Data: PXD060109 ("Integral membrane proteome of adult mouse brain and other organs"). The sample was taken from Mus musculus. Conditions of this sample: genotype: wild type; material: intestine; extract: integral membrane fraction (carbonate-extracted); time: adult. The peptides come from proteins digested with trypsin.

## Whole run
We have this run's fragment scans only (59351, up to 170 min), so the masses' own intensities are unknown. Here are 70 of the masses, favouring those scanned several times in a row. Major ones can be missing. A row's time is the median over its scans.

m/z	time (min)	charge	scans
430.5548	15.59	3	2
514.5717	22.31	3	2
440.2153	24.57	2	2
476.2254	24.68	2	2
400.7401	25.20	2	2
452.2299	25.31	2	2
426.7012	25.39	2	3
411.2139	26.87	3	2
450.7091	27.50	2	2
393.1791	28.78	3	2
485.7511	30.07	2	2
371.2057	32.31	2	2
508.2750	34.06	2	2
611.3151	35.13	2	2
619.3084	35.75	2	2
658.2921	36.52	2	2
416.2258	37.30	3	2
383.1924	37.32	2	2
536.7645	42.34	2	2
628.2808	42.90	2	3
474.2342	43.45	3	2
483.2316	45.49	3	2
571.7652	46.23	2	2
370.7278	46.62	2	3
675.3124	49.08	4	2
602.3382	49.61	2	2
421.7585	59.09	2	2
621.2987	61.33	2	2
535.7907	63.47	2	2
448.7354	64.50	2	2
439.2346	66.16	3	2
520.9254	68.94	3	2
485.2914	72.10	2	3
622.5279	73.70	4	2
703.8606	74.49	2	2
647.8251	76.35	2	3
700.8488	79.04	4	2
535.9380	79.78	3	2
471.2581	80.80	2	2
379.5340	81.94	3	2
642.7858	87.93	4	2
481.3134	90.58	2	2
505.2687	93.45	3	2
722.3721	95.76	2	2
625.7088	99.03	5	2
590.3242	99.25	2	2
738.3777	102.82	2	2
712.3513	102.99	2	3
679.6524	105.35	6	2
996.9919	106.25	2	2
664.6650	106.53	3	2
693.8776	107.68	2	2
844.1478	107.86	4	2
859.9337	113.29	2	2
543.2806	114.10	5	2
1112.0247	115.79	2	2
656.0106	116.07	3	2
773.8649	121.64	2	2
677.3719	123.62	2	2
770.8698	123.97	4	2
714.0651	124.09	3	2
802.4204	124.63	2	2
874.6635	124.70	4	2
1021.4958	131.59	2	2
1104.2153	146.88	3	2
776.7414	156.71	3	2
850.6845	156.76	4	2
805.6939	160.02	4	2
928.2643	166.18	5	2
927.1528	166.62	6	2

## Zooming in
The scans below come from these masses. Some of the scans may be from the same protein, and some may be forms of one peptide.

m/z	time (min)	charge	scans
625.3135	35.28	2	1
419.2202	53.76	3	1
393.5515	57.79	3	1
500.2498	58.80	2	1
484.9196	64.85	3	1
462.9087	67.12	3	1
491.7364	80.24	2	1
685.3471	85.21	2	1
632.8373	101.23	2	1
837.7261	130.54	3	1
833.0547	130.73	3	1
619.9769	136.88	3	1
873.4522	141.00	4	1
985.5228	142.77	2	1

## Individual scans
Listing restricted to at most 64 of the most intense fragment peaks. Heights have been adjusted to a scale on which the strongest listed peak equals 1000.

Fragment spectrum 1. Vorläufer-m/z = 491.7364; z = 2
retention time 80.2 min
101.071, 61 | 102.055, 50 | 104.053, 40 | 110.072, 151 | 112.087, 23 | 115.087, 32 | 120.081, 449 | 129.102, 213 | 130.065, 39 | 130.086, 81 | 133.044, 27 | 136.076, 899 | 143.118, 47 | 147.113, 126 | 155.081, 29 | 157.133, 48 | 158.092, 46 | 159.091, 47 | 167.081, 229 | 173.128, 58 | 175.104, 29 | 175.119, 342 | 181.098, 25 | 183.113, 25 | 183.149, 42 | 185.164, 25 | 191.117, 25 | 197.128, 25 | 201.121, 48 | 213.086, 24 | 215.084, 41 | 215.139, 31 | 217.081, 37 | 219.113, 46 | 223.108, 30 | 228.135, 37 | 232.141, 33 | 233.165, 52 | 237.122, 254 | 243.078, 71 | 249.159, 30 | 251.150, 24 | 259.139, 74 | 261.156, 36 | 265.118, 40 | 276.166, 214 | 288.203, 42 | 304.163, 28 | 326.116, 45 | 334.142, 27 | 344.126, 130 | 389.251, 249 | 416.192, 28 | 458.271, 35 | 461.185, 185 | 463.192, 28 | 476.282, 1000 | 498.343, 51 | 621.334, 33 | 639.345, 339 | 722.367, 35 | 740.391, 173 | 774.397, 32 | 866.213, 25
Assignments:
175.119: y1 +R
276.166: y2 +T
389.251: y3 +L
476.282: y4 +S
639.345: y5 +Y
740.391: y6 +T
243.078: b2 +[-17.0265]-QM
344.126: b3 +T
158.092: y1-NH3
259.139: y2-NH3
458.271: y4-H2O
621.334: y5-H2O
326.116: b3-H2O
215.084: a2
173.128: internal-SL-CO
183.113: internal-SL-H2O
197.128: internal-LT-H2O
201.121: internal-SL
215.139: internal-LT
237.122: internal-TY-CO
265.118: internal-TY
101.071: imm Q
104.053: imm M
112.087: imm R-NH3
136.076: imm Y
Sequence: [-17.0265]-QMTYSLTR
Confidence: 99%

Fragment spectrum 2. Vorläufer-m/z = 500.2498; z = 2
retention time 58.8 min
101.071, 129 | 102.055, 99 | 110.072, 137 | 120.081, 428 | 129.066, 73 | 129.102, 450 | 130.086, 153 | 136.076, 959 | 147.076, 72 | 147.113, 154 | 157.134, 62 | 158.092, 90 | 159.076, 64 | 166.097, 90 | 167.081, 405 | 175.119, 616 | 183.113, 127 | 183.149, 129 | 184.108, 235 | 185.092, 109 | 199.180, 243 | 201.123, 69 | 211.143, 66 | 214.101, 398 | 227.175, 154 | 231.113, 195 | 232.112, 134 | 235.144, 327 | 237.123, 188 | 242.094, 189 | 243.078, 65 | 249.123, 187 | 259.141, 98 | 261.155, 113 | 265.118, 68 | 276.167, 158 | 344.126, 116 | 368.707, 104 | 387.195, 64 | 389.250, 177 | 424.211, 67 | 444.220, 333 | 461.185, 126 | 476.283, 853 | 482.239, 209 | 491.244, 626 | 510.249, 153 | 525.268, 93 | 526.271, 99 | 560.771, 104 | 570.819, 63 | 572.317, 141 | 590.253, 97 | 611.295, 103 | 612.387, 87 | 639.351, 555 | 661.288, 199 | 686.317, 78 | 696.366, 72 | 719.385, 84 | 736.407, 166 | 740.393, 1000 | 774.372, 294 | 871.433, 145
Compared with scan 1, this peptide measures about 17.03 Da heavier. Recurring here: scan 1's y1, y2, y3, y4, y5 and y6.
Assignments:
175.119: y1 +R
276.167: y2 +T
389.250: y3 +L
476.283: y4 +S
639.351: y5 +Y
740.393: y6 +T
871.433: y7 +M
158.092: y1-NH3
259.141: y2-NH3
242.094: b2-H2O
243.078: b2-NH3
344.126: b3-NH3
101.071: a1
232.112: a2
491.244: precursor-H2O²⁺
183.113: internal-SL-H2O
201.123: internal-SL
237.123: internal-TY-CO
265.118: internal-TY
136.076: imm Y
Sequence: QMTYSLTR
Confidence: 99%

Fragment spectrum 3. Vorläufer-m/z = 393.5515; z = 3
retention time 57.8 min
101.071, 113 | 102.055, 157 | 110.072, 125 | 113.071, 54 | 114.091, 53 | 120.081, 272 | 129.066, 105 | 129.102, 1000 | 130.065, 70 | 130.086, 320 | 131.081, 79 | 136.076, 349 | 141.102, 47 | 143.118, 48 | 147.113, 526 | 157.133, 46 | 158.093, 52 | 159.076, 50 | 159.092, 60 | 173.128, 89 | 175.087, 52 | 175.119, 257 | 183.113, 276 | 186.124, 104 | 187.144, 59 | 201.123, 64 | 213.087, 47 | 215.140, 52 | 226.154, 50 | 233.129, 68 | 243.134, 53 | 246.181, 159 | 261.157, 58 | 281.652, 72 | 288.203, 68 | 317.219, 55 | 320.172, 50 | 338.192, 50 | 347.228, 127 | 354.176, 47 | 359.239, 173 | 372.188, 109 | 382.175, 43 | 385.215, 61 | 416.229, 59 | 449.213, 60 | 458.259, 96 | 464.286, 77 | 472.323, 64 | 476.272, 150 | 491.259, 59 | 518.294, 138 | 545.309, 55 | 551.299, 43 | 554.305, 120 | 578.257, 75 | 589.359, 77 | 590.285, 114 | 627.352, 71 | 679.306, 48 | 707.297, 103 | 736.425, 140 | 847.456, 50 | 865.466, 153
Assignments:
147.113: y1 +K
246.181: y2 +V
347.228: y3 +T
476.272: y4 +E
589.359: y5 +L
736.425: y6 +F
865.466: y7 +E
554.305: y10²⁺ +GGK
129.066: b2 +AG
129.102: y1-H2O
130.086: y1-NH3
458.259: y4-H2O
847.456: y7-H2O
101.071: a2
158.093: a3
372.188: internal-GGKE
518.294: internal-KEFL
102.055: imm E
120.081: imm F
Sequence: AGGKEFLETVK
Confidence: 99%

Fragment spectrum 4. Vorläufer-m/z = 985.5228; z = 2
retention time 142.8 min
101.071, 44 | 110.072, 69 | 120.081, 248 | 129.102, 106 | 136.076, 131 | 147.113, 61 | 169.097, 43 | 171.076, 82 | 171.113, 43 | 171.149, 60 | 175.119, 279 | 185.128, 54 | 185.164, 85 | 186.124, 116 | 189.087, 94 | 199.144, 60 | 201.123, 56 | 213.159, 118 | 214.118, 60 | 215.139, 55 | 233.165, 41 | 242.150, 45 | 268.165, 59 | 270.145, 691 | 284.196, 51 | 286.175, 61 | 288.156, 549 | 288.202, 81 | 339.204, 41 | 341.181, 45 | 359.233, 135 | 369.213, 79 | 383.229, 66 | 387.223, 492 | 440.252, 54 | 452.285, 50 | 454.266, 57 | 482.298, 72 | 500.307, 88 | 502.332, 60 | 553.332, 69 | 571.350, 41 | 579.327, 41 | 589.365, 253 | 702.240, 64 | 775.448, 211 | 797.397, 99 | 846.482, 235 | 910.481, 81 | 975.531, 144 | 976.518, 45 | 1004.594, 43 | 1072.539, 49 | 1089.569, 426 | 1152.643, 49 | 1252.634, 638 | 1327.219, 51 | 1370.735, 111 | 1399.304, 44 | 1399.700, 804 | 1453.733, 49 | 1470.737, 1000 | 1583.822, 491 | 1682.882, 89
Assignments:
175.119: y1 +R
288.202: y2 +L
502.332: y4 +TL
589.365: y5 +S
775.448: y6 +W
846.482: y7 +A
975.531: y8 +E
1089.569: y9 +N
1252.634: y10 +Y
1399.700: y11 +F
1470.737: y12 +A
1583.822: y13 +I
1682.882: y14 +V
189.087: b2 +TS
288.156: b3 +V
387.223: b4 +V
500.307: b5 +I
571.350: b6 +A
1072.539: y9-NH3
171.076: b2-H2O
270.145: b3-H2O
369.213: b4-H2O
482.298: b5-H2O
553.332: b6-H2O
976.518: precursor-H2O²⁺
171.149: internal-VV-CO
185.128: internal-IA
185.164: internal-VI-CO
199.144: internal-VV
213.159: internal-VI
215.139: internal-TL
268.165: internal-SVV-H2O
284.196: internal-VIA
286.175: internal-SVV
120.081: imm F
136.076: imm Y
Sequence: TSVVIAFYNEAWSTLLR
Confidence: 99%

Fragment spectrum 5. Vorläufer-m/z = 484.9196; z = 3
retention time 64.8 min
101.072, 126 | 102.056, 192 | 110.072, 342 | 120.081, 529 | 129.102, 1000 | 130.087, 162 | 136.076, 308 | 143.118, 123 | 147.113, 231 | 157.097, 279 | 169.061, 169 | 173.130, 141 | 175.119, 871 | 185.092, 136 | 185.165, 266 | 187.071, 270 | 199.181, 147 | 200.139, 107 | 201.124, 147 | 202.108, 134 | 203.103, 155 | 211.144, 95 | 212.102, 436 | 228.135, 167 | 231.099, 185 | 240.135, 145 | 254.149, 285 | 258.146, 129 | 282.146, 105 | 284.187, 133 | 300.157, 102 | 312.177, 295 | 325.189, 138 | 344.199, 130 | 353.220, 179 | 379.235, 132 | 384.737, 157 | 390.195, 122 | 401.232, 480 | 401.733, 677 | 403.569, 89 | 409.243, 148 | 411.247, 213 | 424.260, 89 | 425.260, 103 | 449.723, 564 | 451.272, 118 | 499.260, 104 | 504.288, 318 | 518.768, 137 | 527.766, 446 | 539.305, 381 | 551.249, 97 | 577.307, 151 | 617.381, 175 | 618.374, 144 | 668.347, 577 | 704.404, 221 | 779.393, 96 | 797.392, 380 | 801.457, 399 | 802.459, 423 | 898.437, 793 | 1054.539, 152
Assignments:
175.119: y1 +R
312.177: y2 +H
411.247: y3 +V
539.305: y4 +Q
668.347: y5 +E
797.392: y6 +E
898.437: y7 +T
449.723: y7²⁺
499.260: y8²⁺ +V
1054.539: y9 +G
527.766: y9²⁺
577.307: y10²⁺ +V
187.071: b2 +EG
300.157: b3 +I
390.195: y6-H2O²⁺
518.768: y9-H2O²⁺
169.061: b2-H2O
282.146: b3-H2O
102.056: a1
240.135: internal-GVT-H2O
258.146: internal-GVT
101.072: imm Q
110.072: imm H
Sequence: EGIVGVTEEQVHR
Confidence: 99%

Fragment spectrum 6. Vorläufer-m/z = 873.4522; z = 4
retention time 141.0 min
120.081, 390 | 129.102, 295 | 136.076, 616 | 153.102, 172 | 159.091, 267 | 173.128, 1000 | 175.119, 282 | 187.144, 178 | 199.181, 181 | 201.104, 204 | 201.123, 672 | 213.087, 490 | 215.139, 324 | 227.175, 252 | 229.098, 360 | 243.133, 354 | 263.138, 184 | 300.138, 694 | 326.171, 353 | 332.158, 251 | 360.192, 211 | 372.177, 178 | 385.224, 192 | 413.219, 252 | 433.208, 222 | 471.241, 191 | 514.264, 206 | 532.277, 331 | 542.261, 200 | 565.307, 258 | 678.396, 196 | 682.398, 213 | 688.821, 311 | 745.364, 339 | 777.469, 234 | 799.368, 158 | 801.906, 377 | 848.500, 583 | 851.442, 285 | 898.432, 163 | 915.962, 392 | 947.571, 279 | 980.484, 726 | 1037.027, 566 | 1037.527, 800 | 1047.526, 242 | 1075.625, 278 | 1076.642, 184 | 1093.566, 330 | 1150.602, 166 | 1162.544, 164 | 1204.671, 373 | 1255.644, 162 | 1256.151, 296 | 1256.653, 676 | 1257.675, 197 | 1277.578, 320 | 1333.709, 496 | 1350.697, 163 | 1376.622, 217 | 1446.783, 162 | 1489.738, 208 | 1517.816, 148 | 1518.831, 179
Assignments:
682.398: y5
1047.526: y8 +YSD
1162.544: y9 +D
1277.578: y10 +D
688.821: y11²⁺ +V
1489.738: y12 +L
745.364: y12²⁺
801.906: y13²⁺ +I
851.442: y14²⁺ +V
915.962: y15²⁺ +E
1037.027: y17²⁺ +LE
1093.566: y18²⁺ +L
1256.151: y21²⁺ +PDI
201.123: b2 +TV
980.484: b9
129.102: y1-H2O
433.208: b4-H2O
532.277: b5-H2O
173.128: a2
326.171: internal-PDI
372.177: internal-LEE
471.241: internal-LEEV
136.076: imm Y
1037.527: y17²⁺ isotope
1256.653: y21²⁺ isotope
Sequence: TVYSVLETSPDILLEEVILVDDYSDREHLK
Confidence: 90%

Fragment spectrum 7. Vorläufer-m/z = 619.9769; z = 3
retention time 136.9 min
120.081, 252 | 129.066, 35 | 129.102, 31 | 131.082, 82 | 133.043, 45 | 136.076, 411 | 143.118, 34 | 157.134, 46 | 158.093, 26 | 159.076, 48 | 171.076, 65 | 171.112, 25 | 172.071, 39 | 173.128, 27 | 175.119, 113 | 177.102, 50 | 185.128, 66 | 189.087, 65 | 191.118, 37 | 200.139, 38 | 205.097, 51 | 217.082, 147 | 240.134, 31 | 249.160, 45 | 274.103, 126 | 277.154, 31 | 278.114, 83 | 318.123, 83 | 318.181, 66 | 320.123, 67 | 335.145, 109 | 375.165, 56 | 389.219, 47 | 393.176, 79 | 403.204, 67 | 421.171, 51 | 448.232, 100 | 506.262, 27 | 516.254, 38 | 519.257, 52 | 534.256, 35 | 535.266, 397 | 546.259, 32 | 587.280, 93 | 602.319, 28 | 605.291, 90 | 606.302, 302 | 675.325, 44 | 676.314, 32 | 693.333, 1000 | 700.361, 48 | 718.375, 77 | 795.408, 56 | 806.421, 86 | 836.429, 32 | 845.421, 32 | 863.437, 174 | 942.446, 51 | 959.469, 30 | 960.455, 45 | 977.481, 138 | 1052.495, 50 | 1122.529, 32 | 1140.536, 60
Assignments:
175.119: y1 +R
335.145: y2 +C[+57.0215]
448.232: y3 +L
535.266: y4 +S
606.302: y5 +A
693.333: y6 +S
806.421: y7 +L
863.437: y8 +G
977.481: y9 +N
1140.536: y10 +Y
217.082: b2 +TD
274.103: b3 +G
421.171: b4 +F
534.256: b5 +L
605.291: b6 +A
718.375: b7 +L
1052.495: b10 +YNG
158.093: y1-NH3
318.123: y2-NH3
675.325: y6-H2O
676.314: y6-NH3
845.421: y8-H2O
959.469: y9-H2O
960.455: y9-NH3
1122.529: y10-H2O
587.280: b6-H2O
700.361: b7-H2O
189.087: a2
393.176: a4
506.262: a5
131.082: internal-SA-CO
143.118: internal-GL-CO
157.134: internal-LA-CO
159.076: internal-SA
171.112: internal-GL
172.071: internal-NG
177.102: internal-GF-CO
185.128: internal-LA
205.097: internal-GF
249.160: internal-LY-CO
277.154: internal-LY
278.114: internal-YN
318.181: internal-GFL
320.123: internal-DGF
389.219: internal-GFLA
120.081: imm F
133.043: imm C(cam)
136.076: imm Y
Sequence: TDGFLALYNGLSASLC[+57.0215]R
Confidence: 99%

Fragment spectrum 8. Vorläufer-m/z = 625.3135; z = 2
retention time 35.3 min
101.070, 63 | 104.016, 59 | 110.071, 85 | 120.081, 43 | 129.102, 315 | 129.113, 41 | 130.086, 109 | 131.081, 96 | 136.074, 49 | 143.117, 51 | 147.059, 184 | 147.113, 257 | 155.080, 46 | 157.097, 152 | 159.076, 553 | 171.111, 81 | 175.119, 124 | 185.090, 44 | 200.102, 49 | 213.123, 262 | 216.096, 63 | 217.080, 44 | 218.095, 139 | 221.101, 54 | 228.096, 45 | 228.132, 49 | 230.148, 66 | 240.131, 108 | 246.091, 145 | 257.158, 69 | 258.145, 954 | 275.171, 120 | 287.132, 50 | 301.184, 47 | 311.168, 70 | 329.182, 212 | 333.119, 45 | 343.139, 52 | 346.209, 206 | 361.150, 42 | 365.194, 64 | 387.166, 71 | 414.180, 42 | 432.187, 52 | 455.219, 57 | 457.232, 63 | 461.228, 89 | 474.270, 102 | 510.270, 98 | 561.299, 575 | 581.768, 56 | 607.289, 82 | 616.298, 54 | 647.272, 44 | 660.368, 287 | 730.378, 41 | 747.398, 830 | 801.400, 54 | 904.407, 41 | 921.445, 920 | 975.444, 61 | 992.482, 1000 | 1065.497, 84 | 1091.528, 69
Assignments:
147.113: y1 +K
275.171: y2 +Q
346.209: y3 +A
474.270: y4 +Q
561.299: y5 +S
660.368: y6 +V
747.398: y7 +S
921.445: y8 +C[+71.0371]
461.228: y8²⁺
992.482: y9 +A
159.076: b2 +TG
258.145: b3 +V
329.182: b4 +A
129.102: y1-H2O
130.086: y1-NH3
730.378: y7-NH3
365.194: y7-H2O²⁺
240.131: b3-H2O
311.168: b4-H2O
131.081: a2
230.148: a3
143.117: internal-VA-CO
157.097: internal-GV
171.111: internal-VA
200.102: internal-QA
216.096: internal-SQ
218.095: internal-AC[+71.0371]-CO
228.132: internal-GVA
246.091: internal-AC[+71.0371]
287.132: internal-SQA
101.070: imm Q
Sequence: TGVAC[+71.0371]SVSQAQK
Confidence: 75%

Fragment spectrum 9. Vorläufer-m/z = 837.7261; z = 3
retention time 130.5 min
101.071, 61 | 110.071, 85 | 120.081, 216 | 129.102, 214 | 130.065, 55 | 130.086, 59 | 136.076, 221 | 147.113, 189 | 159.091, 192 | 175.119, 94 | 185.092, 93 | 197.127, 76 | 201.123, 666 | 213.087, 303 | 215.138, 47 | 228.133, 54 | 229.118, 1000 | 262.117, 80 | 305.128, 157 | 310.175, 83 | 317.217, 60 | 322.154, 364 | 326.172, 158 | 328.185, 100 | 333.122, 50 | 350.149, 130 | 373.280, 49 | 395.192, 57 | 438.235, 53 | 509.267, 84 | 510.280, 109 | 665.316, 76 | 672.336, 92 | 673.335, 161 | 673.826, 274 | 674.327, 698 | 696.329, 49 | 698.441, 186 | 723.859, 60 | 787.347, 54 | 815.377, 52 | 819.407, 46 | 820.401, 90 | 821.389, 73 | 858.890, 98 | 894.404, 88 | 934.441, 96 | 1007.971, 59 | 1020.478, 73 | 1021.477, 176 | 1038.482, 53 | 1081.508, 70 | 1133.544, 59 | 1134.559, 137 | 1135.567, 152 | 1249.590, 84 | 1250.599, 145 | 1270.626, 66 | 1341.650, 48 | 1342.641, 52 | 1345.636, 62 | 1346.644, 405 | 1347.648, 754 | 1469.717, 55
Assignments:
147.113: y1 +K
373.280: y3 +LL
698.441: y6 +PLD
1270.626: y10
1341.650: y11 +A
1469.717: y13 +GA
815.377: y14²⁺ +C[+57.0215]
858.890: y15²⁺ +S
894.404: y16²⁺ +A
1007.971: y19²⁺ +GGL
1081.508: y20²⁺ +F
350.149: b2 +WY
129.102: y1-H2O
130.086: y1-NH3
322.154: a2
228.133: internal-GGL
262.117: internal-FGG
326.172: internal-PLD
110.071: imm H
120.081: imm F
136.076: imm Y
159.091: imm W
Sequence: WYFGGLASC[+57.0215]GAAC[+57.0215]C[+71.0371]THPLDLLK
Confidence: 70%

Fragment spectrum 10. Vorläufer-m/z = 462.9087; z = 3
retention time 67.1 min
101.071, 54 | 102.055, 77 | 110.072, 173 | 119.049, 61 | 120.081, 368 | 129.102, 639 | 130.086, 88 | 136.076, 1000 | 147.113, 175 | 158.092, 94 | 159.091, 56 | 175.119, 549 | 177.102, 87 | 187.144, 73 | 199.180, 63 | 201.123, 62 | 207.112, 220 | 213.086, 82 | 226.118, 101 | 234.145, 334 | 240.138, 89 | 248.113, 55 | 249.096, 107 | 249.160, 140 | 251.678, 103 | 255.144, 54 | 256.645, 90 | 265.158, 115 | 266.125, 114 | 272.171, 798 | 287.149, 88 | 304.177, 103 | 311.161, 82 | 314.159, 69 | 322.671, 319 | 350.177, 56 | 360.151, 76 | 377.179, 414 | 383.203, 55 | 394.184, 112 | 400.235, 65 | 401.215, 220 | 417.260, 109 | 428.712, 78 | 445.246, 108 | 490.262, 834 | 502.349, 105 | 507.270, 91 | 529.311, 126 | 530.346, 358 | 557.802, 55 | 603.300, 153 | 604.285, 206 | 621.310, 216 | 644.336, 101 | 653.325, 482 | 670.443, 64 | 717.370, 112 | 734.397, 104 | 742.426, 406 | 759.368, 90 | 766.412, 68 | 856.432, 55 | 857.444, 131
Assignments:
175.119: y1 +R
377.179: y3 +SD
490.262: y4 +L
653.325: y5 +Y
766.412: y6 +I
266.125: b2 +QH
394.184: b3 +Q
507.270: b4 +I
621.310: b5 +N
311.161: b5²⁺
734.397: b6 +I
158.092: y1-NH3
360.151: y3-NH3
248.113: b2-H2O
249.096: b2-NH3
603.300: b5-H2O
604.285: b5-NH3
717.370: b6-NH3
101.071: a1
201.123: internal-LS
110.072: imm H
136.076: imm Y
Sequence: QHQINIYLSDR
Confidence: 99%

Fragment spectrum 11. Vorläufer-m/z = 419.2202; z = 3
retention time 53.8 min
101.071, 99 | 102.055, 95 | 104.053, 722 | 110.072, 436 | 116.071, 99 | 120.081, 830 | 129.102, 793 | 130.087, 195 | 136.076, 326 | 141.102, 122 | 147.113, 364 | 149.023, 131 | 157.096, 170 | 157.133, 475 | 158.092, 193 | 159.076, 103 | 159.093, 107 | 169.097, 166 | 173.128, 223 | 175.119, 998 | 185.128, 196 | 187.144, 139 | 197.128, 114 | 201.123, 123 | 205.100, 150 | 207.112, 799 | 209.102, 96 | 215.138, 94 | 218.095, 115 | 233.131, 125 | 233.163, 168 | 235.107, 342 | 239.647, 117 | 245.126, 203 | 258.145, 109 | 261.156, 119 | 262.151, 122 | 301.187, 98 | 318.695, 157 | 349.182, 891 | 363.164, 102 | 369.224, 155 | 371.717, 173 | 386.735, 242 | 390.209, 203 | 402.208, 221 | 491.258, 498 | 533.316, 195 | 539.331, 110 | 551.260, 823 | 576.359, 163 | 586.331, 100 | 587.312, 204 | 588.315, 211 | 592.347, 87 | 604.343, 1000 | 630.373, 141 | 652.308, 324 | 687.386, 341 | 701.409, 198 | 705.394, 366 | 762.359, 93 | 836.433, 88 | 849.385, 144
Assignments:
175.119: y1 +R
262.151: y2 +S
349.182: y3 +S
551.260: y5 +MA
652.308: y6 +T
604.343: b6
705.394: b7 +T
836.433: b8 +M
158.092: y1-NH3
245.126: y2-NH3
402.208: y4-H2O
762.359: y8-H2O
849.385: y9-H2O
586.331: b6-H2O
687.386: b7-H2O
159.076: internal-AS
207.112: internal-FS-CO
235.107: internal-FS
363.164: internal-FSGA
104.053: imm M
120.081: imm F
Sequence: KLFSGATMASSR
Confidence: 99%

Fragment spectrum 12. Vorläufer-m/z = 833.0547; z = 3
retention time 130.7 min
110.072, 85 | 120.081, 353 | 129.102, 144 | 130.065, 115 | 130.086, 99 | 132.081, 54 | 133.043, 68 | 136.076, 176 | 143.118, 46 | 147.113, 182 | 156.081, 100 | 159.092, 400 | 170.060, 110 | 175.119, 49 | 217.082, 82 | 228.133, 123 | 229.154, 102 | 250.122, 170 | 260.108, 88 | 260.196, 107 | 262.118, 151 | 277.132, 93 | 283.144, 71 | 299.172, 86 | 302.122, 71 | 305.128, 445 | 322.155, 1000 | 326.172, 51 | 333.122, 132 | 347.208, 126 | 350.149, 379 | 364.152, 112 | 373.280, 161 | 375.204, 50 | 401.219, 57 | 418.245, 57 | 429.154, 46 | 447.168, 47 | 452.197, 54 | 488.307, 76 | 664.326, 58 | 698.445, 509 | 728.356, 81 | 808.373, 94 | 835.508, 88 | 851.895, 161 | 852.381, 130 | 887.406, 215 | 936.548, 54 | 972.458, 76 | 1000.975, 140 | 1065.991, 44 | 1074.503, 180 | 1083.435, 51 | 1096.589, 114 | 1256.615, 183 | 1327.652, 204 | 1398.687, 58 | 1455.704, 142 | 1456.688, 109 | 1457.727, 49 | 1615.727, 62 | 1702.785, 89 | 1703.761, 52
Assignments:
147.113: y1 +K
260.196: y2 +L
373.280: y3 +L
488.307: y4 +D
698.445: y6 +PL
835.508: y7 +H
936.548: y8 +T
1096.589: y9 +C[+57.0215]
1256.615: y10 +C[+57.0215]
1327.652: y11 +A
664.326: y11²⁺
1398.687: y12 +A
1455.704: y13 +G
728.356: y13²⁺
1615.727: y14 +C[+57.0215]
808.373: y14²⁺
1702.785: y15 +S
851.895: y15²⁺
887.406: y16²⁺ +A
972.458: y18²⁺ +GL
1000.975: y19²⁺ +G
1074.503: y20²⁺ +F
350.149: b2 +WY
129.102: y1-H2O
130.086: y1-NH3
1065.991: y20-NH3²⁺
322.155: a2
228.133: internal-GGL
262.118: internal-FGG
299.172: internal-GGLA
326.172: internal-PLD
375.204: internal-FGGL
110.072: imm H
120.081: imm F
133.043: imm C(cam)
136.076: imm Y
159.092: imm W
Sequence: WYFGGLASC[+57.0215]GAAC[+57.0215]C[+57.0215]THPLDLLK
Confidence: 99%

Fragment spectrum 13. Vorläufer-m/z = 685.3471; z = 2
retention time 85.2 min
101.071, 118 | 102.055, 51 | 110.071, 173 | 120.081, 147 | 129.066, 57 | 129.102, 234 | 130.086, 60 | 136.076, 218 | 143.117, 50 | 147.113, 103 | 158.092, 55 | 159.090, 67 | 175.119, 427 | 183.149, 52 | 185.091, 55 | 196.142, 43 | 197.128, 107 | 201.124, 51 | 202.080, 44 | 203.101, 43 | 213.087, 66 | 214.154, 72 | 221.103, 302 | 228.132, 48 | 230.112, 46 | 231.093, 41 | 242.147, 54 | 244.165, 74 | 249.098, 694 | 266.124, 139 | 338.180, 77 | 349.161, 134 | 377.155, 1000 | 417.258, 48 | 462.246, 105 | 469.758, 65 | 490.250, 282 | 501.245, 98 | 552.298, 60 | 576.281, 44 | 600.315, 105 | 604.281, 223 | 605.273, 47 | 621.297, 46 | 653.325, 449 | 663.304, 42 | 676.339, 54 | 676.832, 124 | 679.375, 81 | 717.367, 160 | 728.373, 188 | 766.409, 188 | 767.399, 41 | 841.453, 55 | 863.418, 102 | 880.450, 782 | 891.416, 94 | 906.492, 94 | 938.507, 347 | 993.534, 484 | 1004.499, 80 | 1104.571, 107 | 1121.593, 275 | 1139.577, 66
Relative to scan 10, this peptide measures about 17.02 Da lighter. The peaks in common include that scan's y1, y5 and y6. Shifted by that mass: scan 10's b2 to 249.098, b3 to 377.155, b5 to 604.281, b6 to 717.367.
Assignments:
175.119: y1 +R
653.325: y5
766.409: y6 +I
880.450: y7 +N
1121.593: y9 +QI
249.098: b2 +[-17.0265]-QH
377.155: b3 +Q
604.281: b5 +IN
717.367: b6 +I
158.092: y1-NH3
1104.571: y9-NH3
552.298: y9-H2O²⁺
221.103: a2
349.161: a3
676.339: precursor-H2O²⁺
676.832: precursor-NH3²⁺
201.124: internal-LS
228.132: internal-IN
266.124: internal-HQ
101.071: imm Q
110.071: imm H
136.076: imm Y
Sequence: [-17.0265]-QHQINIYLSDR
Confidence: 99%

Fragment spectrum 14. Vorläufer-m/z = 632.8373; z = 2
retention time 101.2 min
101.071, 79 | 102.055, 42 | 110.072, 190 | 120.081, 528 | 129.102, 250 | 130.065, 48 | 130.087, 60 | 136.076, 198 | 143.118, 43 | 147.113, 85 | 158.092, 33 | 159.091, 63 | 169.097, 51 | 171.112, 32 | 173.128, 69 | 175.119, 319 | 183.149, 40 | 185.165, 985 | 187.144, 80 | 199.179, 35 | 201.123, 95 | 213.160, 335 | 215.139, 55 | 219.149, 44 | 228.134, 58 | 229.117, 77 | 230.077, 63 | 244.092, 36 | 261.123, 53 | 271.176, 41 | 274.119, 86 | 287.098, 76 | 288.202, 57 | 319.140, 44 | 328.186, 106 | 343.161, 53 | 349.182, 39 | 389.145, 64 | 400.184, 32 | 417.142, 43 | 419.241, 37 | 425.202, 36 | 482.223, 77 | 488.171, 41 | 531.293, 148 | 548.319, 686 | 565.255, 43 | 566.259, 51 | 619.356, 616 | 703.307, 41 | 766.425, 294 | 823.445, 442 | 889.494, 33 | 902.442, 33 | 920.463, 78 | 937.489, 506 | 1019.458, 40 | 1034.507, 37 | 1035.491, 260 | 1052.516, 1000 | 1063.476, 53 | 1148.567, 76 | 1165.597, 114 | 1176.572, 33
Assignments:
175.119: y1 +R
288.202: y2 +L
548.319: y4 +PY
619.356: y5 +A
766.425: y6 +F
823.445: y7 +G
937.489: y8 +N
1052.516: y9 +D
1165.597: y10 +L
213.160: b2 +VL
328.186: b3 +D
158.092: y1-NH3
271.176: y2-NH3
531.293: y4-NH3
920.463: y8-NH3
1034.507: y9-H2O
1035.491: y9-NH3
1148.567: y10-NH3
425.202: b4-NH3
482.223: b5-NH3
185.165: a2
169.097: internal-AP
201.123: internal-LD-CO
229.117: internal-LD
230.077: internal-DN
261.123: internal-PY
287.098: internal-DNG
319.140: internal-NGF
343.161: internal-LDN
400.184: internal-LDNG
120.081: imm F
136.076: imm Y
Sequence: VLDNGFAPYLR
Confidence: 99%

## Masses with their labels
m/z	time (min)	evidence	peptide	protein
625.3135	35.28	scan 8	TGVAC[+71.0371]SVSQAQK (uncertain)	Rpl9, if the peptide is right
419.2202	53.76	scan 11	KLFSGATMASSR	Slc25a10
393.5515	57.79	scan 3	AGGKEFLETVK	Macroh2a2
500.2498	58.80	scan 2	QMTYSLTR	Slc25a10
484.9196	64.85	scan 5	EGIVGVTEEQVHR	Sun2
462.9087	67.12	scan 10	QHQINIYLSDR	Galnt12
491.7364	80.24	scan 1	[-17.0265]-QMTYSLTR	Slc25a10
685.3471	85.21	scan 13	[-17.0265]-QHQINIYLSDR	Galnt12
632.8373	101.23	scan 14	VLDNGFAPYLR	Galnt12
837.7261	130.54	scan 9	WYFGGLASC[+57.0215]GAAC[+57.0215]C[+71.0371]THPLDLLK (uncertain)	Slc25a10, if the peptide is right
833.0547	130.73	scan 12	WYFGGLASC[+57.0215]GAAC[+57.0215]C[+57.0215]THPLDLLK	Slc25a10
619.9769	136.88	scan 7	TDGFLALYNGLSASLC[+57.0215]R	Slc25a10
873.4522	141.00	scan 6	TVYSVLETSPDILLEEVILVDDYSDREHLK	Galnt12
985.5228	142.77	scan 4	TSVVIAFYNEAWSTLLR	Galnt12

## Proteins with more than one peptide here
- Scans 1, 2, 7, 11 and 12: 4 peptides of Mitochondrial dicarboxylate carrier (Slc25a10, Q9QZD8). These scans cover residues 9-30, 53-77 and 158-169 of its 287 residues. Scan 9 may belong here too.
- Scans 4, 6, 10, 13 and 14: 4 peptides of Polypeptide N-acetylgalactosaminyltransferase 12 (Galnt12, Q8BGT9). These scans cover residues 95-105, 133-179 and 549-559 of its 576 residues.